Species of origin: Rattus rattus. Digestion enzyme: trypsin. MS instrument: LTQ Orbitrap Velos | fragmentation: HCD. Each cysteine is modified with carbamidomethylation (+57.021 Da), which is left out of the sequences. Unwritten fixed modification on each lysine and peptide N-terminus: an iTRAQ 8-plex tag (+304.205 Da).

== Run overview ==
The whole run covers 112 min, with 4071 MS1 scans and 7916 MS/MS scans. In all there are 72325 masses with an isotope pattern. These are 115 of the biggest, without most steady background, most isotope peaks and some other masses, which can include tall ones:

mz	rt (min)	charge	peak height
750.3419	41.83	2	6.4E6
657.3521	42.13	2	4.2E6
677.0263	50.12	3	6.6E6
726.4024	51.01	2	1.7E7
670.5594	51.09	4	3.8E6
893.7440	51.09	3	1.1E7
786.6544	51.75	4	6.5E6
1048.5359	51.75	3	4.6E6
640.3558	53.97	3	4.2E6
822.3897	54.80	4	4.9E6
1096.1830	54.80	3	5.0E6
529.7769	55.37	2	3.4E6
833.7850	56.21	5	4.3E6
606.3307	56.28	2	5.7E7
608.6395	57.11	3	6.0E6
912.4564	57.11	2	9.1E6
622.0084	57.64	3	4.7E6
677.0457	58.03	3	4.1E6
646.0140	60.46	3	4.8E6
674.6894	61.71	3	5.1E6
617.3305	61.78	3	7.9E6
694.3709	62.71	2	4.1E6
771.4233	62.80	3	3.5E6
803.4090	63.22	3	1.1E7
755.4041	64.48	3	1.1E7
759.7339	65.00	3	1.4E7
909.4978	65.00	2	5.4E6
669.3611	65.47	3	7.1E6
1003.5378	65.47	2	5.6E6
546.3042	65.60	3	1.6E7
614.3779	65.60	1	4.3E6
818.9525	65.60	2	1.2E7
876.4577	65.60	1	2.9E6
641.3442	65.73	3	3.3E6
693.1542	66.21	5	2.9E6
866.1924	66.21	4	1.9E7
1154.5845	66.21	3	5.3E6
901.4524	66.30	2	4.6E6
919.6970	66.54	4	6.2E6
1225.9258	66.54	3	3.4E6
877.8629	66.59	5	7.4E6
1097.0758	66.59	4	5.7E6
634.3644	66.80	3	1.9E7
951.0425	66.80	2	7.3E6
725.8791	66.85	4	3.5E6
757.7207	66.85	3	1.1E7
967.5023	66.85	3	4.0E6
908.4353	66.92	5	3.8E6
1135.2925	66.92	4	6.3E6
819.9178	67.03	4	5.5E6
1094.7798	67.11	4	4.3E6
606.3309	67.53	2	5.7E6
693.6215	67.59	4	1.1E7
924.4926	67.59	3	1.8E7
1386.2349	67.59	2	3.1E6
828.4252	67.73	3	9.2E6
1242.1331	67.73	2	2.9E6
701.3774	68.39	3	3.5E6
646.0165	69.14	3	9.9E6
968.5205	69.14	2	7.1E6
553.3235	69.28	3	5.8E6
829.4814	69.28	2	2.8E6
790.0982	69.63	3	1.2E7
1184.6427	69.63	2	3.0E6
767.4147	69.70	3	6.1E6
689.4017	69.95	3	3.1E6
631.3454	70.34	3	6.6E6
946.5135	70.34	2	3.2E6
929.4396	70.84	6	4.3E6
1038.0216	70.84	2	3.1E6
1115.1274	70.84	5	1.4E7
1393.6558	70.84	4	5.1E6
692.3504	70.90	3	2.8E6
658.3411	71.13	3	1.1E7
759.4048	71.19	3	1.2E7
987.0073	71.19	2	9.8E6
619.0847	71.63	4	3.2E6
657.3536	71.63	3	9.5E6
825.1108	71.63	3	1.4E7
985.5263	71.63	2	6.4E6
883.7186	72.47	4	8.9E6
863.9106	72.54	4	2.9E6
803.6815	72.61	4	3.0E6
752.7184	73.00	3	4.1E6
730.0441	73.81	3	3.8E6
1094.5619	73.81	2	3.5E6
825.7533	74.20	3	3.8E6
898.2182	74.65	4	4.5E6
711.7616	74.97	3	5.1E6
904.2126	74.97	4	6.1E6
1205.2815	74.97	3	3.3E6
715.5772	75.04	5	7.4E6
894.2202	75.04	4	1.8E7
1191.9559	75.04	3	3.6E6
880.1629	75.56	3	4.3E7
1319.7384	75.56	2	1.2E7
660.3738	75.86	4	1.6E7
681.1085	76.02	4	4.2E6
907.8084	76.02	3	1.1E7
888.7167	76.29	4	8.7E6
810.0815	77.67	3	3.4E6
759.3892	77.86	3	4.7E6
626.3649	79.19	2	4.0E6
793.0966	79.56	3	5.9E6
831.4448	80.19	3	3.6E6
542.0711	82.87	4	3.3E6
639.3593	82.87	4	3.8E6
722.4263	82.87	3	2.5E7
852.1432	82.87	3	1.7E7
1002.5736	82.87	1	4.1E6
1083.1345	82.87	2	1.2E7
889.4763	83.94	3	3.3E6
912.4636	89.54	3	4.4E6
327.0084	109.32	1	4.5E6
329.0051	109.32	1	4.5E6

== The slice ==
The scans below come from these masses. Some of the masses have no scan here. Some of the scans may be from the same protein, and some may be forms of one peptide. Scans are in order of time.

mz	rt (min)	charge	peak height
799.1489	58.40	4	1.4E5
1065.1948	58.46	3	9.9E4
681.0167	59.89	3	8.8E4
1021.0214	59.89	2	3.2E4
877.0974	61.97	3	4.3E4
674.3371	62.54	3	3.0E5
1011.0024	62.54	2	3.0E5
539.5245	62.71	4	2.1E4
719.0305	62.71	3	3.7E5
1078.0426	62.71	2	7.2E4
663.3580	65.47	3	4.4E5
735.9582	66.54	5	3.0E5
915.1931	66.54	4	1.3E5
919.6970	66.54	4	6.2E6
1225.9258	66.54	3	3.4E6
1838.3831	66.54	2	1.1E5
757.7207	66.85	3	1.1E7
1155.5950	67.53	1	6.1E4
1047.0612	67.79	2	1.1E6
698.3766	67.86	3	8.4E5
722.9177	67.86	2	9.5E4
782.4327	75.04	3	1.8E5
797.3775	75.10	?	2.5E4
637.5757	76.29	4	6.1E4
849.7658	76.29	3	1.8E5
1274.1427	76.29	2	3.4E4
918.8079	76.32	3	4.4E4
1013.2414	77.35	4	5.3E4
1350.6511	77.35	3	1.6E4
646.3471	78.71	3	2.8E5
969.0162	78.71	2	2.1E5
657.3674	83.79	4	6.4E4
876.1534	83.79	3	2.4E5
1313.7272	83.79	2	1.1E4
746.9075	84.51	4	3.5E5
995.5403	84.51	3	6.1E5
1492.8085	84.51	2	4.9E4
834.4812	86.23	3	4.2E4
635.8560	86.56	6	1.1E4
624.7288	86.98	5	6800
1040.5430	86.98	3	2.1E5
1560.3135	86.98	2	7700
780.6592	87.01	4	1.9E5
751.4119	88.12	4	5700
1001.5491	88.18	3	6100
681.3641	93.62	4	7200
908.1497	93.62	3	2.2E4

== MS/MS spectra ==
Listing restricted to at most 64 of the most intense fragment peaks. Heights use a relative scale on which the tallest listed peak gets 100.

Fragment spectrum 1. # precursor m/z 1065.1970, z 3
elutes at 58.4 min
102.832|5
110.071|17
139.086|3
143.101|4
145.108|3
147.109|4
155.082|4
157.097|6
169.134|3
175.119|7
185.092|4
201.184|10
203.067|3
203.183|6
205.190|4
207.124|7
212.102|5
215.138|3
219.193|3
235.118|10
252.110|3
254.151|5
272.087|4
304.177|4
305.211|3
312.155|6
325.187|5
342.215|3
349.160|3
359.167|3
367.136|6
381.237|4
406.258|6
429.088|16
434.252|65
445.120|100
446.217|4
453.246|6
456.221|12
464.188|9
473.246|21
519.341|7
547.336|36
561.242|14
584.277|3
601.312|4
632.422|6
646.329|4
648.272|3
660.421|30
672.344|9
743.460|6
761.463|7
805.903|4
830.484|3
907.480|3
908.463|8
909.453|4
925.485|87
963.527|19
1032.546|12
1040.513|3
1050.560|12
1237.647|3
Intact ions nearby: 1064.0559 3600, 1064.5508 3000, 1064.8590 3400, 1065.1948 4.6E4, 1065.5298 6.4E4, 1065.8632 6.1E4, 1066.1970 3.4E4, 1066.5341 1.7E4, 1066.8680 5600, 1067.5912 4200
Ranking:
#1 ELLTSDSPPHNDIM[Oxidation]SPVDPGVAQPNSR | 99%
Source protein: Forkhead box protein O1 (Foxo1, G3V7R4, Rattus norvegicus)
Annotation: 110.071 (imm H) | 155.082 (int(PG)) | 157.097 (int(GV)) | 175.119 (y1) | 185.092 (int(SP)) | 203.067 (int(SD)) | 207.124 (int(PH-CO)) | 212.102 (int(PN)) | 215.138 (int(LT)) | 235.118 (int(PH)) | 252.110 (int(HN)) | 254.151 (int(PGV)) | 305.211 (intact tag) | 312.155 (int(PVD)) | 325.187 (int(PGVA)) | 349.160 (int(PHN)) | 359.167 (y3-NH3) | 367.136 (int(HND)) | 406.258 (a1) | 434.252 (b1) | 446.217 (int(PPHN)) | 453.246 (int(PGVAQ)) | 456.221 (y4-NH3) | 464.188 (int(PHND)) | 473.246 (y4) | 519.341 (a2) | 547.336 (b2) | 561.242 (int(PPHND)) | 584.277 (y5-NH3) | 601.312 (y5) | 632.422 (a3) | 660.421 (b3) | 672.344 (y6) | 743.460 (b4-H2O) | 761.463 (b4) | 805.903 (b12++) | 830.484 (b5-H2O) | 907.480 (y9-H2O) | 908.463 (y9-NH3) | 909.453 (y9-NH3 isotope) | 925.485 (y9) | 963.527 (b6) | 1032.546 (b7-H2O) | 1040.513 (y10) | 1050.560 (b7)

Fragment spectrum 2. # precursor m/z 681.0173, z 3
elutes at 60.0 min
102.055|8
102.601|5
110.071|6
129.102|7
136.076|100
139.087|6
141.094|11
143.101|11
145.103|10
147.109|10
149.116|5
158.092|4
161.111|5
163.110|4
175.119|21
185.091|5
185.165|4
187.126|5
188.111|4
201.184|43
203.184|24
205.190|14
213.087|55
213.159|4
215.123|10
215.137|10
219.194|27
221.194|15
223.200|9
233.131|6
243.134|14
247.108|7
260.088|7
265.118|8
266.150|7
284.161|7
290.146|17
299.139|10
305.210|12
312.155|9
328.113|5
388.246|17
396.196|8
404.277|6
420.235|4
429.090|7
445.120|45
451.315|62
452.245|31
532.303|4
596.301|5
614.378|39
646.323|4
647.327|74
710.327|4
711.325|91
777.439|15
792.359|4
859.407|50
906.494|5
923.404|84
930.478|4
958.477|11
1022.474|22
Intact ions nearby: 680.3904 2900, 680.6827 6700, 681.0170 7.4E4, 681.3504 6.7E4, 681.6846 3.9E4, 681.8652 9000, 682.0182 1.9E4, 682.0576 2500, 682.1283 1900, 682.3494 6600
Ranking:
#1 M[Oxidation]SGDPDVLEYYK | 99%
Source protein: GRB2-associated-binding protein 2 (Gab2, Q9EQH1, Rattus norvegicus)
Annotation: 102.055 (imm E) | 136.076 (imm Y) | 260.088 (int(SGD)) | 305.210 (intact tag) | 312.155 (int(PDV)) | 328.113 (int(DPD)) | 451.315 (y1) | 452.245 (b1) | 532.303 (b3-CH4SO) | 596.301 (b3) | 614.378 (y2) | 647.327 (b4-CH4SO) | 711.325 (b4) | 777.439 (y3) | 859.407 (b6-CH4SO) | 906.494 (y4) | 923.404 (b6) | 958.477 (b7-CH4SO) | 1022.474 (b7)

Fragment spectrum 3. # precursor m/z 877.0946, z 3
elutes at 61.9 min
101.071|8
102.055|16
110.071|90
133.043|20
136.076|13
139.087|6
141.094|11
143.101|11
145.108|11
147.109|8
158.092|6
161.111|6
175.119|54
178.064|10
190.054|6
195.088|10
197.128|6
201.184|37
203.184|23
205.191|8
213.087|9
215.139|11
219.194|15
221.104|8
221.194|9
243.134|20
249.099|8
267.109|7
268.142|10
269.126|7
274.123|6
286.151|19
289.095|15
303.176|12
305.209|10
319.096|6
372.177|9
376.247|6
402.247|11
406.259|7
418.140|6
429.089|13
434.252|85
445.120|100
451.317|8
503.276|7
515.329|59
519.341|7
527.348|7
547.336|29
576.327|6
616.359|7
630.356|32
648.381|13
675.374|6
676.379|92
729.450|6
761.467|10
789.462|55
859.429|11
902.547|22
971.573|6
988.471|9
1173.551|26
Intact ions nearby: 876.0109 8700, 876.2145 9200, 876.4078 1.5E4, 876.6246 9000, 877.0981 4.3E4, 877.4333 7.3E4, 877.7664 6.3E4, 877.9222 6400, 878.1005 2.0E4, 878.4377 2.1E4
Ranking:
#1 EIELLCQEHGQENDDLVQR | 99%
Source protein: Microtubule-associated protein RP/EB family member 2 (Mapre2, Q3B8Q0, Rattus norvegicus)
Annotation: 101.071 (imm Q) | 102.055 (imm E) | 110.071 (imm H) | 133.043 (imm C(cam)) | 158.092 (y1-NH3) | 175.119 (y1) | 195.088 (int(HG)) | 215.139 (int(IE-CO)) | 243.134 (int(IE)) | 249.099 (int(EH-H2O)) | 267.109 (int(EH)) | 274.123 (int(LC)) | 286.151 (y2-NH3) | 289.095 (int(CQ)) | 303.176 (y2) | 305.209 (intact tag) | 402.247 (y3) | 406.259 (a1) | 418.140 (int(CQE)) | 434.252 (b1) | 515.329 (y4) | 519.341 (a2) | 547.336 (b2) | 630.356 (y5) | 648.381 (a3) | 676.379 (b3) | 761.467 (a4) | 789.462 (b4) | 859.429 (y7) | 902.547 (b5) | 988.471 (y8) | 1173.551 (y10)

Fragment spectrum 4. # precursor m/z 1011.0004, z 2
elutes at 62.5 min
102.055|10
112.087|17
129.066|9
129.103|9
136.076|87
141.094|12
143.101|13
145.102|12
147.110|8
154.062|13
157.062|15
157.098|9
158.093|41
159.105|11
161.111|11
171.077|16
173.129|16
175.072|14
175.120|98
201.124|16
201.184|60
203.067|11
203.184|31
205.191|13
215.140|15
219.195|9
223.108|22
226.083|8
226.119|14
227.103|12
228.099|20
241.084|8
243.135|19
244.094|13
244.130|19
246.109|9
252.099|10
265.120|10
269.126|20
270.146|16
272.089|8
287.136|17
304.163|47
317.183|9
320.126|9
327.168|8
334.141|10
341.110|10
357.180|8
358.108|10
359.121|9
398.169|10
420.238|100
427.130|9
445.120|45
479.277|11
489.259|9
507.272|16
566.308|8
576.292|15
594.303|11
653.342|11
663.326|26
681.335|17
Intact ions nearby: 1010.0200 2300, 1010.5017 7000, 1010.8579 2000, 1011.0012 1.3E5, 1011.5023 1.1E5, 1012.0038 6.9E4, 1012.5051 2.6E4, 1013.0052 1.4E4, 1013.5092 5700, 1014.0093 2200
Ranking:
#1 DSSSLSSYTSGVLEER | 90%
Source protein: CDC42 effector protein (Rho GTPase binding) 4 (Predicted), isoform CRA_a (Cdc42ep4, A0A8I5Y758, Rattus norvegicus)
Annotation: 102.055 (imm E) | 112.087 (imm R-NH3) | 129.103 (int(GV-CO)) | 136.076 (imm Y) | 157.062 (int(SS-H2O)) | 157.098 (int(GV)) | 158.093 (y1-NH3) | 173.129 (int(SL-CO)) | 175.072 (int(SS)) | 175.120 (y1) | 201.124 (int(SL)) | 215.140 (int(LE-CO)) | 226.119 (int(SGV-H2O)) | 228.099 (int(TSG-H2O)) | 243.135 (int(LE)) | 244.130 (int(SGV)) | 246.109 (int(TSG)) | 265.120 (int(YT)) | 287.136 (y2-NH3) | 304.163 (y2) | 420.238 (b1) | 479.277 (a2) | 489.259 (b2-H2O) | 507.272 (b2) | 566.308 (a3) | 576.292 (b3-H2O) | 594.303 (b3) | 653.342 (a4) | 663.326 (b4-H2O) | 681.335 (b4)

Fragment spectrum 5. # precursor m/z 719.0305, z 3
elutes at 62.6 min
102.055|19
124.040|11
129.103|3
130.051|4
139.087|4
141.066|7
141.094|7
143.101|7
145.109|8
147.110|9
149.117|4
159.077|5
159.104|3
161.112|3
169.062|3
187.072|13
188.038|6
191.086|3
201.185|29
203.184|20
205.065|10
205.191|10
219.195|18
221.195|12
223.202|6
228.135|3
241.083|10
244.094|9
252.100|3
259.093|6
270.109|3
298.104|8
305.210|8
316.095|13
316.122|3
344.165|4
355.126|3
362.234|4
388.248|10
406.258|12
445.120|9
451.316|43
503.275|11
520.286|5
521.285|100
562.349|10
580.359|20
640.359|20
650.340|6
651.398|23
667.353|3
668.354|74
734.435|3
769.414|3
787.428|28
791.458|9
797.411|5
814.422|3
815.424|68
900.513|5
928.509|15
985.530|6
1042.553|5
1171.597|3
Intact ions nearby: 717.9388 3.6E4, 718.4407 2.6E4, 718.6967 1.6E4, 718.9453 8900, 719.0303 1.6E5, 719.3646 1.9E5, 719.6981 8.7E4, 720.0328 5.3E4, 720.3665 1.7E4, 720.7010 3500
Ranking:
#1 TDFFIGGEEGM[Oxidation]AEK | 99%
Source protein: Nuclear migration protein nudC (Nudc, Q63525, Rattus norvegicus)
Annotation: 102.055 (imm E) | 159.077 (int(GE-CO)) | 169.062 (int(GE-H2O)) | 187.072 (int(GE)) | 205.065 (int(GM[Oxidation])) | 228.135 (int(IGG)) | 241.083 (int(EE-H2O)) | 244.094 (int(GGE)) | 259.093 (int(EE)) | 305.210 (intact tag) | 406.258 (b1) | 451.316 (y1) | 503.275 (b2-H2O) | 521.285 (b2) | 562.349 (y2-H2O) | 580.359 (y2) | 640.359 (a3) | 650.340 (b3-H2O) | 651.398 (y3) | 668.354 (b3) | 734.435 (y4-CH4SO) | 787.428 (a4) | 791.458 (y5-CH4SO) | 797.411 (b4-H2O) | 815.424 (b4) | 900.513 (a5) | 928.509 (b5) | 985.530 (b6) | 1042.553 (b7) | 1171.597 (b8)

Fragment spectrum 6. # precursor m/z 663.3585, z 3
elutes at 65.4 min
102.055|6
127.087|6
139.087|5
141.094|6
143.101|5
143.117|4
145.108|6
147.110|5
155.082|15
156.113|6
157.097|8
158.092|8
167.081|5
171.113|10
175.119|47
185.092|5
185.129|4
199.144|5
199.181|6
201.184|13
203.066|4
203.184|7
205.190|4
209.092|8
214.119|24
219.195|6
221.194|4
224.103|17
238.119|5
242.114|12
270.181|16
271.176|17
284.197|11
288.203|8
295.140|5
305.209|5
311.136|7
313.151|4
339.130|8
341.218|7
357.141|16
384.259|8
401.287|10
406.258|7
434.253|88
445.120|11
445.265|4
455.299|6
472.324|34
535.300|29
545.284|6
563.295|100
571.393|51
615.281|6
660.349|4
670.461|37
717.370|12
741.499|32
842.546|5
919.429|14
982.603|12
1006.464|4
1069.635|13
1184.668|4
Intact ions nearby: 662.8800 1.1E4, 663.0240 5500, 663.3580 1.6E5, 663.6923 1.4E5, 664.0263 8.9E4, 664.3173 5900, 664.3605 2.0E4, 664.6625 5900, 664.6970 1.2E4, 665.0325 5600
Ranking:
#1 EEPGSDSGT[Dehydrated]TAVVALIR | 75%
#2 EEPGSDSGTT[Dehydrated]AVVALIR | 5%
#3 EEPGSDS[Dehydrated]GTTAVVALIR | 5%
Same sequence; the site is what is uncertain.
Source protein: Protein phosphatase 1G (Ppm1g, F1LNI5, Rattus norvegicus)
Annotation (best match): 102.055 (imm E) | 127.087 (int(PG-CO)) | 143.117 (int(AV-CO)) | 155.082 (int(PG)) | 157.097 (int(T[Dehydrated]T-CO)) | 158.092 (y1-NH3) | 167.081 (int(T[Dehydrated]T-H2O)) | 171.113 (int(AV)) | 175.119 (y1) | 185.092 (int(T[Dehydrated]T)) | 185.129 (int(AL)) | 199.144 (int(VV)) | 203.066 (int(SD)) | 224.103 (int(PGS-H2O)) | 242.114 (int(PGS)) | 270.181 (int(AVV)) | 271.176 (y2-NH3) | 284.197 (int(VAL)) | 288.203 (y2) | 305.209 (intact tag) | 313.151 (int(GT[Dehydrated]TA)) | 341.218 (int(AVVA)) | 357.141 (int(PGSD)) | 384.259 (y3-NH3) | 401.287 (y3) | 406.258 (a1) | 434.253 (b1) | 455.299 (y4-NH3) | 472.324 (y4) | 535.300 (a2) | 545.284 (b2-H2O) | 563.295 (b2) | 571.393 (y5) | 660.349 (b3) | 670.461 (y6) | 717.370 (b4) | 741.499 (y7) | 842.546 (y8) | 919.429 (b6) | 982.603 (y10) | 1006.464 (b7) | 1069.635 (y11) | 1184.668 (y12)

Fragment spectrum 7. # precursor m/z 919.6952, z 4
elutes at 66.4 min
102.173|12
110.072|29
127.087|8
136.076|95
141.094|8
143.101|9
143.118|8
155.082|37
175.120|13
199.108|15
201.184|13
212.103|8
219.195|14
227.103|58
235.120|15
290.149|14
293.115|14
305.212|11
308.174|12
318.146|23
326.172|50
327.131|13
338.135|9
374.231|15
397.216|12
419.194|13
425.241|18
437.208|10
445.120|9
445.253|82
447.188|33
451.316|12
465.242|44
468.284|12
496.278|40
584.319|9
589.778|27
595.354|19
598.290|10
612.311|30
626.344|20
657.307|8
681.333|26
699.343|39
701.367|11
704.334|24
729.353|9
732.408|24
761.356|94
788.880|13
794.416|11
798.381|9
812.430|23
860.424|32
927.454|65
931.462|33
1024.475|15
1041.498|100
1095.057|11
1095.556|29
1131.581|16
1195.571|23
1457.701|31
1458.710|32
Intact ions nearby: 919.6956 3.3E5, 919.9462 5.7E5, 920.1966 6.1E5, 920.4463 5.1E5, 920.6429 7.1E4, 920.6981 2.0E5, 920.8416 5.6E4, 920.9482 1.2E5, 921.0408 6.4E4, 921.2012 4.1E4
Ranking:
#1 CFSIDNPGYEPEVVAVHPGGDTVAVGGSDGNVR | 99%
Source protein: WD repeat-containing protein 1 (Wdr1, Q5RKI0, Rattus norvegicus)
Annotation: 110.072 (imm H) | 127.087 (int(PG-CO)) | 136.076 (imm Y) | 155.082 (int(PG)) | 175.120 (y1) | 199.108 (int(EP-CO)) | 212.103 (int(NP)) | 227.103 (int(EP)) | 235.120 (int(HP)) | 293.115 (int(YE)) | 305.212 (intact tag) | 308.174 (int(AVH)) | 318.146 (int(PGY)) | 326.172 (int(PEV)) | 327.131 (int(DNP)) | 425.241 (int(PEVV)) | 445.253 (y4) | 447.188 (int(PGYE)) | 465.242 (b1) | 496.278 (int(PEVVA)) | 584.319 (a2) | 595.354 (int(PEVVAV)) | 612.311 (b2) | 681.333 (b3-H2O) | 699.343 (b3) | 704.334 (y7) | 729.353 (y16++) | 761.356 (y8) | 788.880 (y17-H2O++) | 794.416 (b4-H2O) | 812.430 (b4) | 860.424 (y9) | 927.454 (b5) | 931.462 (y10) | 1024.475 (b6-NH3) | 1041.498 (b6) | 1095.057 (y23++) | 1131.581 (y12) | 1195.571 (b8) | 1457.701 (y16) | 1458.710 (y16 isotope)

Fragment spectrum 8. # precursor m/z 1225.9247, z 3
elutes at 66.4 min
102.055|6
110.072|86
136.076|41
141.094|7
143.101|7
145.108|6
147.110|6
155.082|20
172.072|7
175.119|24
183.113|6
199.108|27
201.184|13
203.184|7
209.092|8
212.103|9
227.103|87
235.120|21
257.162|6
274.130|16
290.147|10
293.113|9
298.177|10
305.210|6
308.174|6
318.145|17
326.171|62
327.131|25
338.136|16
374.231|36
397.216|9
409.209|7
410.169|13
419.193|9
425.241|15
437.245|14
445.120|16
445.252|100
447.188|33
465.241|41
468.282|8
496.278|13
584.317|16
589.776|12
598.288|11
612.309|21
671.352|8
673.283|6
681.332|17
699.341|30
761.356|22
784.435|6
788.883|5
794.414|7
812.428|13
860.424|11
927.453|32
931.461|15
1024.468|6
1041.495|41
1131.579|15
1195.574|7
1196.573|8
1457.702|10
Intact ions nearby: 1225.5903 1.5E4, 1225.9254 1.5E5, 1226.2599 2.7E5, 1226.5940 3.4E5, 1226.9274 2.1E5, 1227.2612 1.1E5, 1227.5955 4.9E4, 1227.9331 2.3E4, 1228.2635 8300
Same neutral mass as scan 7, in a different charge state and at about the same time. Recurring here: scan 7's b8, y1, y4, y8, y9, y10, y12 and y16.
Ranking:
#1 CFSIDNPGYEPEVVAVHPGGDTVAVGGSDGNVR | 90%
Source protein: WD repeat-containing protein 1 (Wdr1, Q5RKI0, Rattus norvegicus)
Annotation: 102.055 (imm E) | 110.072 (imm H) | 136.076 (imm Y) | 155.082 (int(PG)) | 172.072 (int(GN)) | 175.119 (y1) | 199.108 (int(EP-CO)) | 209.092 (int(EP-H2O)) | 212.103 (int(NP)) | 227.103 (int(EP)) | 235.120 (int(HP)) | 257.162 (y2-NH3) | 293.113 (int(YE)) | 305.210 (intact tag) | 308.174 (int(AVH)) | 318.145 (int(PGY)) | 326.171 (int(PEV)) | 327.131 (int(DNP)) | 425.241 (int(PEVV)) | 437.245 (a1) | 445.252 (y4) | 447.188 (int(PGYE)) | 465.241 (b1) | 496.278 (int(PEVVA)) | 584.317 (a2) | 612.309 (b2) | 671.352 (a3) | 673.283 (int(PGYEPE)) | 681.332 (b3-H2O) | 699.341 (b3) | 761.356 (y8) | 784.435 (a4) | 788.883 (y17-H2O++) | 794.414 (b4-H2O) | 812.428 (b4) | 860.424 (y9) | 927.453 (b5) | 931.461 (y10) | 1024.468 (b6-NH3) | 1041.495 (b6) | 1131.579 (y12) | 1195.574 (b8) | 1196.573 (b8 isotope) | 1457.702 (y16)

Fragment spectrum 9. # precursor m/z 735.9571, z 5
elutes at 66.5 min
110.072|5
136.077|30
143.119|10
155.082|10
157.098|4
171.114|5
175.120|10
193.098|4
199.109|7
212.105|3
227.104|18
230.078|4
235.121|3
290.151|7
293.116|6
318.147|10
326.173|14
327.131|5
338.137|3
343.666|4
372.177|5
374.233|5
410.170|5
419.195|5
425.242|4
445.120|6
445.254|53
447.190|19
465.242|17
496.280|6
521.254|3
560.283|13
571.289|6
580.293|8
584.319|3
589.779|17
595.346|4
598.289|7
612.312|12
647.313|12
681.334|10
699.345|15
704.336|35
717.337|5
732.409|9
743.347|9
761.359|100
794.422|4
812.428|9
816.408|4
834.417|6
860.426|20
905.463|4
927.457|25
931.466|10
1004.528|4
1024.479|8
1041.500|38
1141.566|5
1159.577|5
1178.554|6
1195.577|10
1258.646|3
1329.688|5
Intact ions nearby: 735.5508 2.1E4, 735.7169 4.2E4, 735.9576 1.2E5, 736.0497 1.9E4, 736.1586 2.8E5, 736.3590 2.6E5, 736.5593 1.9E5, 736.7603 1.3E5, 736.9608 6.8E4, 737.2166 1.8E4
The same neutral mass as scan 7, in a different charge state and at about the same time. Shared peaks include that scan's b6, b8, y1, y4, y7, y8, y9 and y10.
Ranking:
#1 CFSIDNPGYEPEVVAVHPGGDTVAVGGSDGNVR | 99%
Source protein: WD repeat-containing protein 1 (Wdr1, Q5RKI0, Rattus norvegicus)
Annotation: 110.072 (imm H) | 136.077 (imm Y) | 143.119 (int(VA-CO)) | 155.082 (int(PG)) | 157.098 (int(VG)) | 171.114 (int(VA)) | 175.120 (y1) | 199.109 (int(EP-CO)) | 212.105 (int(NP)) | 227.104 (int(EP)) | 230.078 (int(DN)) | 235.121 (int(HP)) | 293.116 (int(YE)) | 318.147 (int(PGY)) | 326.173 (int(PEV)) | 327.131 (int(DNP)) | 343.666 (y7-H2O++) | 372.177 (y8-H2O++) | 425.242 (int(PEVV)) | 445.254 (y4) | 447.190 (int(PGYE)) | 465.242 (b1) | 496.280 (int(PEVVA)) | 560.283 (y5) | 584.319 (a2) | 595.346 (int(PEVVAV)) | 612.312 (b2) | 647.313 (y6) | 681.334 (b3-H2O) | 699.345 (b3) | 704.336 (y7) | 743.347 (y8-H2O) | 761.359 (y8) | 794.422 (b4-H2O) | 812.428 (b4) | 860.426 (y9) | 927.457 (b5) | 931.466 (y10) | 1024.479 (b6-NH3) | 1041.500 (b6) | 1159.577 (y24++) | 1178.554 (b8-NH3) | 1195.577 (b8)

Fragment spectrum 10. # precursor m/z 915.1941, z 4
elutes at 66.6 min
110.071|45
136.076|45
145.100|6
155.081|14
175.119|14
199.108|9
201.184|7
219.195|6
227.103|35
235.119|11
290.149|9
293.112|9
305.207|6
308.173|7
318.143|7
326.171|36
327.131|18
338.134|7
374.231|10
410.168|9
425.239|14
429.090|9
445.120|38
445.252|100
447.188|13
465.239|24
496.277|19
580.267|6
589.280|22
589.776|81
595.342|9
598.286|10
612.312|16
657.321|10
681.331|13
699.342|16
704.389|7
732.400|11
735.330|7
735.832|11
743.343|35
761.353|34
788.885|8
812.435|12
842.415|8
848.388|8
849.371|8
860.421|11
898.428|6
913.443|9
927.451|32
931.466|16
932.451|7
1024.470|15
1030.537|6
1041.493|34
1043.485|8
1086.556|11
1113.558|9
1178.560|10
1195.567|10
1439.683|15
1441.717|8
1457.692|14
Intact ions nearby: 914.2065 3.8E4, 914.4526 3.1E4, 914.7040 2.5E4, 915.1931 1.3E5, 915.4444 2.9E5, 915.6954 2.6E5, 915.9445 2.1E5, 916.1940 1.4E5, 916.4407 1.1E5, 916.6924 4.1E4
Ranking: no reliable match

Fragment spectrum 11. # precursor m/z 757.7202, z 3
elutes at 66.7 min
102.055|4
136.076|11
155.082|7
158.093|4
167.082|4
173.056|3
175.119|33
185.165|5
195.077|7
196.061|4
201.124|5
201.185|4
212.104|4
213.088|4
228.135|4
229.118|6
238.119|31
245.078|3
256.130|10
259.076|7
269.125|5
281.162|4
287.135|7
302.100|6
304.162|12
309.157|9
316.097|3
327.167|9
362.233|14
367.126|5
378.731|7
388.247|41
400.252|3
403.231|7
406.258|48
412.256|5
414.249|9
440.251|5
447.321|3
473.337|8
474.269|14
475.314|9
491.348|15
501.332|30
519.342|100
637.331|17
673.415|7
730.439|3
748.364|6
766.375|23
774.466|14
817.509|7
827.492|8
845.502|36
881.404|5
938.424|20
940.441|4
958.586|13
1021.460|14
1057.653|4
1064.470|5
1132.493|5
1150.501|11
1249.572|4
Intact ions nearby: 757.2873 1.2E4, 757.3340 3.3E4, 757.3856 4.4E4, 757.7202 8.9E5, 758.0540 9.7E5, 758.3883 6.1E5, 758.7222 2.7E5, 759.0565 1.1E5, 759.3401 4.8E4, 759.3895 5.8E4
Ranking:
#1 TIPGTALVEM[Oxidation]GDEYAVER | 99%
Source protein: Heterogeneous nuclear ribonucleoprotein L-like (Hnrnpll, A0ABK0M262, Rattus norvegicus)
Annotation: 102.055 (imm E) | 136.076 (imm Y) | 155.082 (int(PG)) | 158.093 (y1-NH3) | 173.056 (int(GD)) | 175.119 (y1) | 201.124 (int(VE-CO)) | 229.118 (int(VE)) | 238.119 (int(PGT-H2O)) | 245.078 (int(DE)) | 256.130 (int(PGT)) | 287.135 (y2-NH3) | 302.100 (int(GDE)) | 304.162 (y2) | 327.167 (int(PGTA)) | 403.231 (y3) | 406.258 (b1) | 440.251 (int(PGTAL)) | 474.269 (y4) | 491.348 (a2) | 501.332 (b2-H2O) | 519.342 (b2) | 637.331 (y5) | 673.415 (b4) | 748.364 (y6-H2O) | 766.375 (y6) | 774.466 (b5) | 817.509 (a6) | 827.492 (b6-H2O) | 845.502 (b6) | 881.404 (y7) | 938.424 (y8) | 958.586 (b7) | 1021.460 (y9-CH4SO) | 1057.653 (b8) | 1150.501 (y10-CH4SO) | 1249.572 (y11-CH4SO)

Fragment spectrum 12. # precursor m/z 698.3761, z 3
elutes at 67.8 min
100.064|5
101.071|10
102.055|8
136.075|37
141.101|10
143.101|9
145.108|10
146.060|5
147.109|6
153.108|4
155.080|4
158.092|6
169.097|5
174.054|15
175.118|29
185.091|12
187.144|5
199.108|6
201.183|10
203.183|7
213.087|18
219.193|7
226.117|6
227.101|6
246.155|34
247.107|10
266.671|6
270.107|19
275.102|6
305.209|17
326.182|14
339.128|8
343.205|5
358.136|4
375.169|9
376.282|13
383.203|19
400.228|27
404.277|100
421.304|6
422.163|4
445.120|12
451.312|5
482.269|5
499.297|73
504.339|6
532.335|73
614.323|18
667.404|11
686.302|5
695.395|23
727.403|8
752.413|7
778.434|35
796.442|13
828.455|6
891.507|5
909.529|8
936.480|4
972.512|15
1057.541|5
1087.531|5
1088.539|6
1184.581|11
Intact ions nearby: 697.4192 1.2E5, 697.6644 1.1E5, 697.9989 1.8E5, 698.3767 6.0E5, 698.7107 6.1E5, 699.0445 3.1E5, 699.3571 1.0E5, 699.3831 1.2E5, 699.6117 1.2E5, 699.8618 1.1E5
Ranking:
#1 VQYTLPDGSTLDVGPAR | 99%
Source protein: Beta-centractin (Actr1b, B2RYJ7, Rattus norvegicus)
Annotation: 101.071 (imm Q) | 136.075 (imm Y) | 141.101 (int(PA-CO)) | 155.080 (int(GP)) | 158.092 (y1-NH3) | 169.097 (int(PA)) | 175.118 (y1) | 185.091 (int(PD-CO)) | 213.087 (int(PD)) | 226.117 (int(GPA)) | 246.155 (y2) | 270.107 (int(PDG)) | 305.209 (intact tag) | 326.182 (y3-NH3) | 343.205 (y3) | 376.282 (a1) | 383.203 (y4-NH3) | 400.228 (y4) | 404.277 (b1) | 482.269 (y5-NH3) | 499.297 (y5) | 504.339 (a2) | 532.335 (b2) | 614.323 (y6) | 667.404 (a3) | 695.395 (b3) | 727.403 (y7) | 778.434 (b4-H2O) | 796.442 (b4) | 828.455 (y8) | 891.507 (b5-H2O) | 909.529 (b5) | 972.512 (y10) | 1087.531 (y11) | 1088.539 (y11 isotope) | 1184.581 (y12)

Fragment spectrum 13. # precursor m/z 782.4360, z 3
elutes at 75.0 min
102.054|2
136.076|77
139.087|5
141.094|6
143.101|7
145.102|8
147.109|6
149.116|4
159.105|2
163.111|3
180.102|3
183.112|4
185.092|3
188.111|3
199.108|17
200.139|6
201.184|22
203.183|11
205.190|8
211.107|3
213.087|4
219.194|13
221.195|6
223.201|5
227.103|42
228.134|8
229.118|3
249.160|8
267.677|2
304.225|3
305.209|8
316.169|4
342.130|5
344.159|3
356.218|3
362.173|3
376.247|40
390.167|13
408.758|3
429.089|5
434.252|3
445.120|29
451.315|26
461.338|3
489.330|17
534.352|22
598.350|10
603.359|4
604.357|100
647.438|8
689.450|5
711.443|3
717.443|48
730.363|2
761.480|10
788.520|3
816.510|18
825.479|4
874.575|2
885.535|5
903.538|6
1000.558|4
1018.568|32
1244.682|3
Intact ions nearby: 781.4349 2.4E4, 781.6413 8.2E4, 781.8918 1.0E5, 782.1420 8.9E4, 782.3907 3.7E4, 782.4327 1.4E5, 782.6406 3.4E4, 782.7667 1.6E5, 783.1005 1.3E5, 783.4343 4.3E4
Ranking:
#1 ALDLVSDPEYINLM[Oxidation]K | 99%
Source protein: Ubiquitin carboxyl-terminal hydrolase MINDY (Mindy3, A6JM32, Rattus norvegicus)
Annotation: 102.054 (imm E) | 136.076 (imm Y) | 185.092 (int(DP-CO)) | 199.108 (int(PE-CO)) | 200.139 (int(IN-CO)) | 213.087 (int(DP)) | 227.103 (int(PE)) | 228.134 (int(IN)) | 229.118 (int(LD)) | 305.209 (intact tag) | 342.130 (int(DPE)) | 356.218 (y3++) | 376.247 (b1) | 390.167 (int(PEY)) | 451.315 (y1) | 461.338 (a2) | 489.330 (b2) | 534.352 (y2-CH4SO) | 598.350 (y2) | 604.357 (b3) | 647.438 (y3-CH4SO) | 689.450 (a4) | 711.443 (y3) | 717.443 (b4) | 730.363 (int(PEYINL)) | 761.480 (y4-CH4SO) | 788.520 (a5) | 816.510 (b5) | 825.479 (y4) | 885.535 (b6-H2O) | 903.538 (b6) | 1000.558 (b7-H2O) | 1018.568 (b7)

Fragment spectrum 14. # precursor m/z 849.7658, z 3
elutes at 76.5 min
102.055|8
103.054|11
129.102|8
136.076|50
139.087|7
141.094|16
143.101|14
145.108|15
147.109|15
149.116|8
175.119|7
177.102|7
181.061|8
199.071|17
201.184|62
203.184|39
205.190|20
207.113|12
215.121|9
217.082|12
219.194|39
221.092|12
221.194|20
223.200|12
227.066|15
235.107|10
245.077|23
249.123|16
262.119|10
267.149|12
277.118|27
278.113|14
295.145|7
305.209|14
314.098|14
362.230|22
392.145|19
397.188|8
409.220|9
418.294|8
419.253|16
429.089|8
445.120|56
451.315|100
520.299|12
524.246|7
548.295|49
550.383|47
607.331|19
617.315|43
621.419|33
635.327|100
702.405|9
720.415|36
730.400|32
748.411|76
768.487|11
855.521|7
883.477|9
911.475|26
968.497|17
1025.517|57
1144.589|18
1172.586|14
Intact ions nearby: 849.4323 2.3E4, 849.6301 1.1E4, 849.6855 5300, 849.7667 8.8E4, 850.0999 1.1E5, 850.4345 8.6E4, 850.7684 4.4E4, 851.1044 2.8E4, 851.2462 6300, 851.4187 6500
Ranking:
#1 GGESIYGGFFEDESFAVK | 99%
Source protein: Peptidyl-prolyl cis-trans isomerase G (Ppig, O55035, Rattus norvegicus)
Annotation: 102.055 (imm E) | 136.076 (imm Y) | 199.071 (int(ES-H2O)) | 207.113 (int(SF-CO)) | 217.082 (int(ES)) | 221.092 (int(YG)) | 227.066 (int(ED-H2O)) | 235.107 (int(SF)) | 245.077 (int(ED)) | 249.123 (int(FE-CO)) | 262.119 (int(GGF)) | 267.149 (int(FF-CO)) | 277.118 (int(FE)) | 278.113 (int(YGG)) | 295.145 (int(FF)) | 305.209 (intact tag) | 362.230 (b1) | 392.145 (int(FED)) | 419.253 (b2) | 451.315 (y1) | 520.299 (a3) | 548.295 (b3) | 550.383 (y2) | 607.331 (a4) | 617.315 (b4-H2O) | 621.419 (y3) | 635.327 (b4) | 720.415 (a5) | 730.400 (b5-H2O) | 748.411 (b5) | 768.487 (y4) | 855.521 (y5) | 883.477 (a6) | 911.475 (b6) | 968.497 (b7) | 1025.517 (b8) | 1144.589 (a9) | 1172.586 (b9)

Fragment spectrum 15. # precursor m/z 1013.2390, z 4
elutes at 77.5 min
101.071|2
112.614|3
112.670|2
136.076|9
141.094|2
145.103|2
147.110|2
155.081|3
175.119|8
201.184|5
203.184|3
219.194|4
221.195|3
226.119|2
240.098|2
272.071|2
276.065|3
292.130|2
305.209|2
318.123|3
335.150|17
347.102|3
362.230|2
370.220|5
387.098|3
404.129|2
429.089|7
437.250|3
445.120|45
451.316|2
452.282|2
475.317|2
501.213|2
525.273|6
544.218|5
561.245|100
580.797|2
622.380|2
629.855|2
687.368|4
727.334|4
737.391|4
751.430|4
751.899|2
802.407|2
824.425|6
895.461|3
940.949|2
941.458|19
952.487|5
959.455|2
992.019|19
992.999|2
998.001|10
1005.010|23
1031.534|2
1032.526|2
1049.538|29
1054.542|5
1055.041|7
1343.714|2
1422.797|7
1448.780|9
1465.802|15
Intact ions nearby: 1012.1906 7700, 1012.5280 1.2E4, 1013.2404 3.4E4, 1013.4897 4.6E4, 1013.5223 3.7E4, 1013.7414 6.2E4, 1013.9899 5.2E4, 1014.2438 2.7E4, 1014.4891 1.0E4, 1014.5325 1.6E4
Ranking:
#1 FCDVKDETYDLLYQQCDAQPGASGSGVYVR | 99%
Source protein: Serine protease 23 (Prss23, Q6AY61, Rattus norvegicus)
Annotation: 101.071 (imm Q) | 136.076 (imm Y) | 175.119 (y1) | 226.119 (int(PGA)) | 305.209 (intact tag) | 347.102 (int(CDA)) | 404.129 (int(QCD)) | 437.250 (y3) | 452.282 (b1) | 525.273 (y11++) | 629.855 (b5++) | 687.368 (b6++) | 727.334 (b3) | 737.391 (y7) | 751.899 (b7++) | 802.407 (b8++) | 824.425 (y8) | 895.461 (y9) | 941.458 (b10++) | 952.487 (y10) | 998.001 (b11++) | 1031.534 (y11-H2O) | 1032.526 (y11-H2O isotope) | 1049.538 (y11) | 1054.542 (b12++) | 1055.041 (b12++ isotope)

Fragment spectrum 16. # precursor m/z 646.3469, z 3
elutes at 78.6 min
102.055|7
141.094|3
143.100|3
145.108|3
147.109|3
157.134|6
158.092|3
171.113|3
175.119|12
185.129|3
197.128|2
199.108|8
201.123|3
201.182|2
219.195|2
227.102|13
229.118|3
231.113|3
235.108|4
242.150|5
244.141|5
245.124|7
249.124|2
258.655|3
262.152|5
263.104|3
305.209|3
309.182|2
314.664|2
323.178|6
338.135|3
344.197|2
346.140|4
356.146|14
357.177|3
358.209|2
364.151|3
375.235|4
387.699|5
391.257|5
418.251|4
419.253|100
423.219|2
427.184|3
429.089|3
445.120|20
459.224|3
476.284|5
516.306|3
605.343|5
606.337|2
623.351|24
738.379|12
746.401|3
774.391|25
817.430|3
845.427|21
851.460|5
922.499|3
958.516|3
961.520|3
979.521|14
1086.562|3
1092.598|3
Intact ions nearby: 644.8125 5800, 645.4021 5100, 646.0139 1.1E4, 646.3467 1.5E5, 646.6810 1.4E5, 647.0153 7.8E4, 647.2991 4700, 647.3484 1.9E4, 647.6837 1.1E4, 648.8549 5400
Ranking:
#1 NPEEAIGALDFTLSR | 99%
Source protein: Protein transport protein sec16 (Sec16a, A0A8I5ZTA3, Rattus norvegicus)
Annotation: 102.055 (imm E) | 157.134 (int(AI-CO)) | 158.092 (y1-NH3) | 171.113 (int(IG)) | 175.119 (y1) | 185.129 (int(AI)) | 199.108 (int(PE-CO)) | 201.123 (int(LS)) | 227.102 (int(PE)) | 229.118 (int(LD)) | 231.113 (int(FT-H2O)) | 235.108 (int(DF-CO)) | 242.150 (int(AIG)) | 244.141 (y2-H2O) | 245.124 (y2-NH3) | 249.124 (int(FT)) | 262.152 (y2) | 263.104 (int(DF)) | 305.209 (intact tag) | 338.135 (int(PEE-H2O)) | 346.140 (int(DFT-H2O)) | 356.146 (int(PEE)) | 357.177 (int(GALD)) | 358.209 (y3-NH3) | 364.151 (int(DFT)) | 375.235 (y3) | 391.257 (a1) | 419.253 (b1) | 427.184 (int(PEEA)) | 476.284 (y4) | 516.306 (b2) | 605.343 (y5-H2O) | 606.337 (y5-H2O isotope) | 623.351 (y5) | 738.379 (y6) | 746.401 (a4) | 774.391 (b4) | 817.430 (a5) | 845.427 (b5) | 851.460 (y7) | 922.499 (y8) | 958.516 (b6) | 961.520 (y9-H2O) | 979.521 (y9) | 1086.562 (b8) | 1092.598 (y10)

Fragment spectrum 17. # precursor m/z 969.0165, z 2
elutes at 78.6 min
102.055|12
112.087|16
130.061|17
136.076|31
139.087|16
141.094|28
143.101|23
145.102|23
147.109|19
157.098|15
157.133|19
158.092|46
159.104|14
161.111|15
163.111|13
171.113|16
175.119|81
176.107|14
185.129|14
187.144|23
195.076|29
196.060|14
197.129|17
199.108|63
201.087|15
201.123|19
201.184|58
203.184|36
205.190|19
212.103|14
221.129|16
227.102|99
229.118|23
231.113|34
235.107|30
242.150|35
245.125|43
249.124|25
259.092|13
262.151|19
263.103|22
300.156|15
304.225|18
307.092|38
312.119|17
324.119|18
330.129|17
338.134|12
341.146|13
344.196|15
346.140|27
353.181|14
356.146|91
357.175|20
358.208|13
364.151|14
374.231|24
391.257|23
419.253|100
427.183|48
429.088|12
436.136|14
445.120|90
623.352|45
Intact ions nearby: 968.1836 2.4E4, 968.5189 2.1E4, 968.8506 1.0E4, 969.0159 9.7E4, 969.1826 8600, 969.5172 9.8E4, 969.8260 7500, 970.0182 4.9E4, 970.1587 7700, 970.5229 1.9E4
The same neutral mass as scan 16, at another charge and at about the same time. Shared peaks include that scan's b1, y1, y2 and y5.
Ranking:
#1 NPEEAIGALDFTLSR | 90%
Source protein: Protein transport protein sec16 (Sec16a, A0A8I5ZTA3, Rattus norvegicus)
Annotation: 102.055 (imm E) | 112.087 (imm R-NH3) | 158.092 (y1-NH3) | 175.119 (y1) | 242.150 (int(AIG)) | 245.125 (y2-NH3) | 262.151 (y2) | 300.156 (int(ALD)) | 312.119 (int(EEA-H2O)) | 330.129 (int(EEA)) | 338.134 (int(PEE-H2O)) | 346.140 (int(DFT-H2O)) | 356.146 (int(PEE)) | 357.175 (int(GALD)) | 358.208 (y3-NH3) | 364.151 (int(DFT)) | 391.257 (a1) | 419.253 (b1) | 427.183 (int(PEEA)) | 623.352 (y5)

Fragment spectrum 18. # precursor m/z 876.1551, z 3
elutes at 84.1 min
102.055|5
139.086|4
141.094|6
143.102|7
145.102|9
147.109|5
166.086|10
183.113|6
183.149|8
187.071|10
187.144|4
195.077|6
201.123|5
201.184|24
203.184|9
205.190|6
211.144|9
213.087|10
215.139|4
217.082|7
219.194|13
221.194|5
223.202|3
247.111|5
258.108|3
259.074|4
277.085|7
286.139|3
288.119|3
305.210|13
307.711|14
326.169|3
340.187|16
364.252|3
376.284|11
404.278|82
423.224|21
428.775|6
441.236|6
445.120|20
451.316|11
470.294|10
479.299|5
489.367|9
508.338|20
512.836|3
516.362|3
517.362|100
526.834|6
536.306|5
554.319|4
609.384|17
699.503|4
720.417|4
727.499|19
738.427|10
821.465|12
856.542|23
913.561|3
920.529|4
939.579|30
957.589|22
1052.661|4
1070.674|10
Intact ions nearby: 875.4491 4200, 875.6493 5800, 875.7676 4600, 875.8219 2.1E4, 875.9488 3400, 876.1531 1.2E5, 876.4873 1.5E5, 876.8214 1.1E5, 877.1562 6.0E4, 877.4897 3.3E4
Ranking:
#1 VLPLETLVTDAGEVM[Oxidation]ETGK | 99%
Source protein: Stalled ribosome sensor GCN1 (Gcn1, F1LRI5, Rattus norvegicus)
Annotation: 102.055 (imm E) | 183.113 (int(VT-H2O)) | 183.149 (int(LP-CO)) | 187.071 (int(DA)) | 187.144 (int(TL-CO)) | 201.123 (int(VT)) | 211.144 (int(LP)) | 215.139 (int(TL)) | 217.082 (int(TD)) | 247.111 (int(VM[Oxidation])) | 258.108 (int(AGE)) | 259.074 (int(M[Oxidation]E-H2O)) | 277.085 (int(M[Oxidation]E)) | 286.139 (int(GEV)) | 288.119 (int(TDA)) | 305.210 (intact tag) | 340.187 (int(PLE)) | 376.284 (a1) | 404.278 (b1) | 441.236 (int(PLET)) | 451.316 (y1) | 489.367 (a2) | 508.338 (y2) | 517.362 (b2) | 554.319 (int(PLETL)) | 609.384 (y3) | 699.503 (a4) | 720.417 (y4-H2O) | 727.499 (b4) | 738.427 (y4) | 821.465 (y5-CH4SO) | 856.542 (b5) | 920.529 (y6-CH4SO) | 939.579 (b6-H2O) | 957.589 (b6) | 1052.661 (b7-H2O) | 1070.674 (b7)

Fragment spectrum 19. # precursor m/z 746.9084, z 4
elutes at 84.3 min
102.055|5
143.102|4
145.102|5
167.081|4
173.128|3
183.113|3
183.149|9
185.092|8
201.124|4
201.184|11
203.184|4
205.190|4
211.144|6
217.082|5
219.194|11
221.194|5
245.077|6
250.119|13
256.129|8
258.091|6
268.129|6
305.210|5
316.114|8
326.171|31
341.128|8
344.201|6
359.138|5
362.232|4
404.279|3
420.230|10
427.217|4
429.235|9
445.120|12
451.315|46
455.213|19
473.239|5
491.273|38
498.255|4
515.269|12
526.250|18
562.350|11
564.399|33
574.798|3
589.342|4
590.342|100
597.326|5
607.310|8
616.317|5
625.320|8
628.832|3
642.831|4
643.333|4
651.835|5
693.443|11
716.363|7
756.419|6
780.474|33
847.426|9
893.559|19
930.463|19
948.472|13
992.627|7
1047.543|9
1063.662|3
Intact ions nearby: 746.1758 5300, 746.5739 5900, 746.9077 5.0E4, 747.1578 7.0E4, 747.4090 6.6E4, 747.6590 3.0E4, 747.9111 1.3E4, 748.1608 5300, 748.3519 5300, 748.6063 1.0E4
Ranking:
#1 GEVPCTVTTAFPLDEAVLSELK | 99%
Source protein: ATP synthase peripheral stalk subunit OSCP, mitochondrial (Atp5po, Q06647, Rattus norvegicus)
Annotation: 102.055 (imm E) | 173.128 (int(TV-CO)) | 183.113 (int(TV-H2O)) | 183.149 (int(PL-CO)) | 201.124 (int(TV)) | 211.144 (int(PL)) | 217.082 (int(SE)) | 245.077 (int(DE)) | 258.091 (int(PC)) | 305.210 (intact tag) | 316.114 (int(DEA)) | 326.171 (int(EVP)) | 341.128 (int(PCT-H2O)) | 359.138 (int(PCT)) | 362.232 (b1) | 429.235 (int(VLSE)) | 451.315 (y1) | 455.213 (int(PLDE)) | 473.239 (int(FPLD)) | 491.273 (b2) | 526.250 (int(PLDEA)) | 562.350 (a3) | 564.399 (y2) | 590.342 (b3) | 625.320 (int(PLDEAV)) | 693.443 (y3) | 780.474 (y4) | 847.426 (b5) | 893.559 (y5) | 930.463 (b6-H2O) | 948.472 (b6) | 992.627 (y6) | 1047.543 (b7) | 1063.662 (y7)

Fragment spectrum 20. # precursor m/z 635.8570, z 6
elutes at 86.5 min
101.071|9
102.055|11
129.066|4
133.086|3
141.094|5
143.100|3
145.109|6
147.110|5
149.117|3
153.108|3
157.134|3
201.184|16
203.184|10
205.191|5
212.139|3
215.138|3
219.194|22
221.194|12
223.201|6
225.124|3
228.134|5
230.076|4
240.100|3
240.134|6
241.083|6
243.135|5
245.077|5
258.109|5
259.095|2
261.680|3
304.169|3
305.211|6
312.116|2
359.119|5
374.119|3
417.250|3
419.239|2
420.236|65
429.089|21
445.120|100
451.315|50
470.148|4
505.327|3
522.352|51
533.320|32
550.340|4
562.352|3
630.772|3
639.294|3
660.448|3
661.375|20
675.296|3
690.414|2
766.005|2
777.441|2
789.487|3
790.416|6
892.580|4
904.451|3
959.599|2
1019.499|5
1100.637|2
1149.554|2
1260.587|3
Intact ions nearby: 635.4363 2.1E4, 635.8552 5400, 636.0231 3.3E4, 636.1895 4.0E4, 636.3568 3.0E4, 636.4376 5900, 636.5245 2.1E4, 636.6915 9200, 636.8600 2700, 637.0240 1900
Ranking: unassigned

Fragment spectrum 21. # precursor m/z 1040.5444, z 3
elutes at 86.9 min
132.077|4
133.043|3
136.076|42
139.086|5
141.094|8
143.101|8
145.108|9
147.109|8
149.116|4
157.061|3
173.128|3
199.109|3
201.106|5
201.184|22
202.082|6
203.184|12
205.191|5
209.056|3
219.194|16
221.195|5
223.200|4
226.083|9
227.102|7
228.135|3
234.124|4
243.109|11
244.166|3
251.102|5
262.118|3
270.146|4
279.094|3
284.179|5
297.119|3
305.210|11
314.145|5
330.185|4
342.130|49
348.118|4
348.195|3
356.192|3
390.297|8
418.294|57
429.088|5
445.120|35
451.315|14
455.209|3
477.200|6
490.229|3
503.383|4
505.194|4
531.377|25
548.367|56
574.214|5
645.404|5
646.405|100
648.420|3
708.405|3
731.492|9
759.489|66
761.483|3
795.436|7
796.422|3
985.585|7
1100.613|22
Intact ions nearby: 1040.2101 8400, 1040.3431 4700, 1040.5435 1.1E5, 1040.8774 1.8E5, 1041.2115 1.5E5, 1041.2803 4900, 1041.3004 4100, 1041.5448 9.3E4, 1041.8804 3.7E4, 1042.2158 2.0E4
Ranking:
#1 LIDLPEDYSSLINQASNFSCPK | 90%
Source protein: E3 ubiquitin-protein ligase (Ubr2, D5MTH0, Rattus norvegicus)
Annotation: 133.043 (imm C(cam)) | 136.076 (imm Y) | 199.109 (int(PE-CO)) | 202.082 (int(SN)) | 227.102 (int(PE)) | 228.135 (int(IN)) | 234.124 (int(NF-CO)) | 243.109 (int(NQ)) | 251.102 (int(YS)) | 262.118 (int(NF)) | 279.094 (int(DY)) | 305.210 (intact tag) | 314.145 (int(NQA)) | 342.130 (int(PED)) | 356.192 (int(INQ)) | 390.297 (a1) | 418.294 (b1) | 451.315 (y1) | 455.209 (int(DLPE)) | 503.383 (a2) | 505.194 (int(PEDY)) | 531.377 (b2) | 548.367 (y2) | 646.405 (b3) | 708.405 (y3) | 731.492 (a4) | 759.489 (b4) | 795.436 (y4) | 985.585 (b6) | 1100.613 (b7)

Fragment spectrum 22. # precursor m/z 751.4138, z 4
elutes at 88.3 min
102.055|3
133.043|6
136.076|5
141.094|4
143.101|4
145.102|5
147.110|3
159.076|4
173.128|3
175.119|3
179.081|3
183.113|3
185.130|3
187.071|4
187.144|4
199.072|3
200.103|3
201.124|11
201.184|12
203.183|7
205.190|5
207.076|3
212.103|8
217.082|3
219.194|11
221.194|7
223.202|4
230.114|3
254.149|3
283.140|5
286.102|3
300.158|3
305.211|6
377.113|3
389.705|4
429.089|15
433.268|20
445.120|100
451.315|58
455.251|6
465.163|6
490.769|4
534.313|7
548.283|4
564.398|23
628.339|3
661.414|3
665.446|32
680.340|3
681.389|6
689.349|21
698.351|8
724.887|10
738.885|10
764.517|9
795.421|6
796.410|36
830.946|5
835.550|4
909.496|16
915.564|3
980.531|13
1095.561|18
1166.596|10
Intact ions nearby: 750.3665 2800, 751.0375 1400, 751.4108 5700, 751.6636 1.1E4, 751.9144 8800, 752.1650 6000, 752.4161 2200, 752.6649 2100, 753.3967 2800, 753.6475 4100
Ranking:
#1 QTFDLADAQTVLALSECAVTLK | 99%
Source protein: Exportin-T (Xpot, A0A8I5ZT11, Rattus norvegicus)
Annotation: 102.055 (imm E) | 133.043 (imm C(cam)) | 159.076 (int(AD-CO)) | 173.128 (int(TV-CO)) | 183.113 (int(TV-H2O)) | 185.130 (int(LA)) | 187.071 (int(AD)) | 199.072 (int(SE-H2O)) | 200.103 (int(AQ)) | 201.124 (int(TV)) | 212.103 (int(QT-H2O)) | 217.082 (int(SE)) | 230.114 (int(QT)) | 300.158 (int(DLA)) | 305.211 (intact tag) | 377.113 (int(SEC)) | 433.268 (b1) | 451.315 (y1) | 534.313 (b2) | 564.398 (y2) | 665.446 (y3) | 681.389 (b3) | 764.517 (y4) | 796.410 (b4) | 835.550 (y5) | 909.496 (b5) | 980.531 (b6) | 1095.561 (b7) | 1166.596 (b8)

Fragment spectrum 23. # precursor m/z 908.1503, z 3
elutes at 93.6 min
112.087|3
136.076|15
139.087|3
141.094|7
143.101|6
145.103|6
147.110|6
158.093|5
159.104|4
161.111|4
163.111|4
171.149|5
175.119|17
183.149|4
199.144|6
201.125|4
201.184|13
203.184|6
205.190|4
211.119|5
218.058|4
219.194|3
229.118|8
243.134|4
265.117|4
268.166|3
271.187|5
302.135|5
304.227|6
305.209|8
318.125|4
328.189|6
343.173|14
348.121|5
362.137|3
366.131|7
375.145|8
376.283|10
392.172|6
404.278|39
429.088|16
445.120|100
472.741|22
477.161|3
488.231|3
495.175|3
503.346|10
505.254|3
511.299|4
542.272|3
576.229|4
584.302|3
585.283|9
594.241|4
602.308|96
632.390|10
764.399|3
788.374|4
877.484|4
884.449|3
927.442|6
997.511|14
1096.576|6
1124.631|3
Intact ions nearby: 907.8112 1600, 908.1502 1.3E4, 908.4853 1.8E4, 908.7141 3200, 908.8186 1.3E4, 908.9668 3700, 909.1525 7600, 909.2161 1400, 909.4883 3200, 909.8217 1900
Ranking:
#1 VVEYSDVILEVLDARDPLGCR | 99%
Source protein: G protein nucleolar 3 like (Gnl3l, D3ZMZ9, Rattus norvegicus)
Annotation: 112.087 (imm R-NH3) | 136.076 (imm Y) | 158.093 (y1-NH3) | 175.119 (y1) | 201.125 (int(VE-CO)) | 218.058 (int(GC)) | 229.118 (int(VE)) | 243.134 (int(LE)) | 268.166 (int(PLG)) | 302.135 (int(SDV)) | 305.209 (intact tag) | 318.125 (y2-NH3) | 328.189 (int(DVI)) | 343.173 (int(DAR)) | 348.121 (int(YSD-H2O)) | 366.131 (int(YSD)) | 375.145 (y3-NH3) | 376.283 (a1) | 392.172 (y3) | 404.278 (b1) | 472.741 (y8++) | 488.231 (y4-NH3) | 495.175 (int(EYSD)) | 503.346 (b2) | 505.254 (y4) | 585.283 (y5-NH3) | 602.308 (y5) | 632.390 (b3) | 927.442 (y8-NH3) | 997.511 (b6) | 1096.576 (b7)

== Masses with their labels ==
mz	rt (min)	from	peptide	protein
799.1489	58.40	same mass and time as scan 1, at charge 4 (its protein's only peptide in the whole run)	ELLTSDSPPHNDIM[Oxidation]SPVDPGVAQPNSR	Foxo1 (rests on one peptide)
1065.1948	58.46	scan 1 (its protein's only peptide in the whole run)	ELLTSDSPPHNDIM[Oxidation]SPVDPGVAQPNSR	Foxo1 (rests on one peptide)
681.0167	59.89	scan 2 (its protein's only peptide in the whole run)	M[Oxidation]SGDPDVLEYYK	Gab2 (rests on one peptide)
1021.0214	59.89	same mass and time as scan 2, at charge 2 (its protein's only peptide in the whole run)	M[Oxidation]SGDPDVLEYYK	Gab2 (rests on one peptide)
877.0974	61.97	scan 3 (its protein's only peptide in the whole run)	EIELLCQEHGQENDDLVQR	Mapre2 (rests on one peptide)
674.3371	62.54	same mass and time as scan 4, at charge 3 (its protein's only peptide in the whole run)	DSSSLSSYTSGVLEER	Cdc42ep4 (rests on one peptide)
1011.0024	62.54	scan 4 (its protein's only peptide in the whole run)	DSSSLSSYTSGVLEER	Cdc42ep4 (rests on one peptide)
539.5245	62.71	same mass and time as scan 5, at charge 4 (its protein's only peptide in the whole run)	TDFFIGGEEGM[Oxidation]AEK	Nudc (rests on one peptide)
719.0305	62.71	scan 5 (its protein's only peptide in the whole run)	TDFFIGGEEGM[Oxidation]AEK	Nudc (rests on one peptide)
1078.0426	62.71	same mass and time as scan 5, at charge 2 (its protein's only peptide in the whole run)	TDFFIGGEEGM[Oxidation]AEK	Nudc (rests on one peptide)
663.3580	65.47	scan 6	EEPGSDSGT[Dehydrated]TAVVALIR (site uncertain)	Ppm1g
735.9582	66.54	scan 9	CFSIDNPGYEPEVVAVHPGGDTVAVGGSDGNVR	Wdr1
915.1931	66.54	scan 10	unknown	-
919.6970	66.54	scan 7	CFSIDNPGYEPEVVAVHPGGDTVAVGGSDGNVR	Wdr1
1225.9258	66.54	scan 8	CFSIDNPGYEPEVVAVHPGGDTVAVGGSDGNVR	Wdr1
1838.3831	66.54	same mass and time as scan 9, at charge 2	CFSIDNPGYEPEVVAVHPGGDTVAVGGSDGNVR	Wdr1
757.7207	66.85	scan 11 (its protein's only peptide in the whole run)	TIPGTALVEM[Oxidation]GDEYAVER	Hnrnpll (rests on one peptide)
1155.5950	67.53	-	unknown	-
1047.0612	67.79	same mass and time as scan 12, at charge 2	VQYTLPDGSTLDVGPAR	Actr1b
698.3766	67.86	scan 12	VQYTLPDGSTLDVGPAR	Actr1b
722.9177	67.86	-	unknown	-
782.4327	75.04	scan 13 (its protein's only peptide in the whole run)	ALDLVSDPEYINLM[Oxidation]K	Mindy3 (rests on one peptide)
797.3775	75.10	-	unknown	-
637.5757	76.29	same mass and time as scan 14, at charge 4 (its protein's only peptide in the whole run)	GGESIYGGFFEDESFAVK	Ppig (rests on one peptide)
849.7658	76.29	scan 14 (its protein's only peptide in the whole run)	GGESIYGGFFEDESFAVK	Ppig (rests on one peptide)
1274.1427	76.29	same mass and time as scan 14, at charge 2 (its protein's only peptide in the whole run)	GGESIYGGFFEDESFAVK	Ppig (rests on one peptide)
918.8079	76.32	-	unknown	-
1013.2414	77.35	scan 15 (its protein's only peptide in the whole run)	FCDVKDETYDLLYQQCDAQPGASGSGVYVR	Prss23 (rests on one peptide)
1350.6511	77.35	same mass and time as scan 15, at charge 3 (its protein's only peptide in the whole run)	FCDVKDETYDLLYQQCDAQPGASGSGVYVR	Prss23 (rests on one peptide)
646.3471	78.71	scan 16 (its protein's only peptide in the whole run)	NPEEAIGALDFTLSR	Sec16a (rests on one peptide)
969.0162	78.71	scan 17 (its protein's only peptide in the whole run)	NPEEAIGALDFTLSR	Sec16a (rests on one peptide)
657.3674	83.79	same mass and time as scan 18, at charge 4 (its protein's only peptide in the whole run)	VLPLETLVTDAGEVM[Oxidation]ETGK	Gcn1 (rests on one peptide)
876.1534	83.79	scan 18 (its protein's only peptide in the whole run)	VLPLETLVTDAGEVM[Oxidation]ETGK	Gcn1 (rests on one peptide)
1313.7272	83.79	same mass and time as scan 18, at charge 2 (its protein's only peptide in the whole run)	VLPLETLVTDAGEVM[Oxidation]ETGK	Gcn1 (rests on one peptide)
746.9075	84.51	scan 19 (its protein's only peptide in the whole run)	GEVPCTVTTAFPLDEAVLSELK	Atp5po (rests on one peptide)
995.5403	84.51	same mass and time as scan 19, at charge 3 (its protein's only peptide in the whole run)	GEVPCTVTTAFPLDEAVLSELK	Atp5po (rests on one peptide)
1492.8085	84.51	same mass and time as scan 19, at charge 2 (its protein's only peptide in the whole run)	GEVPCTVTTAFPLDEAVLSELK	Atp5po (rests on one peptide)
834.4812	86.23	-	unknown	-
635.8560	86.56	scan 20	unknown	-
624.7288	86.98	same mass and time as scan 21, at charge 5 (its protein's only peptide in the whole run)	LIDLPEDYSSLINQASNFSCPK	Ubr2 (rests on one peptide)
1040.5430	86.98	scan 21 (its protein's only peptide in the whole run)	LIDLPEDYSSLINQASNFSCPK	Ubr2 (rests on one peptide)
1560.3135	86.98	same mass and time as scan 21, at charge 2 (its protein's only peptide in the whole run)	LIDLPEDYSSLINQASNFSCPK	Ubr2 (rests on one peptide)
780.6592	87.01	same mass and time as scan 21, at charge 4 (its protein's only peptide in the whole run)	LIDLPEDYSSLINQASNFSCPK	Ubr2 (rests on one peptide)
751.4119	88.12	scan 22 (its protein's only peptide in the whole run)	QTFDLADAQTVLALSECAVTLK	Xpot (rests on one peptide)
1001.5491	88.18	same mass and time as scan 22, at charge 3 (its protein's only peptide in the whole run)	QTFDLADAQTVLALSECAVTLK	Xpot (rests on one peptide)
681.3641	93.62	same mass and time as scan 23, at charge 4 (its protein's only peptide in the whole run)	VVEYSDVILEVLDARDPLGCR	Gnl3l (rests on one peptide)
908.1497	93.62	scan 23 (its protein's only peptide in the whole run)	VVEYSDVILEVLDARDPLGCR	Gnl3l (rests on one peptide)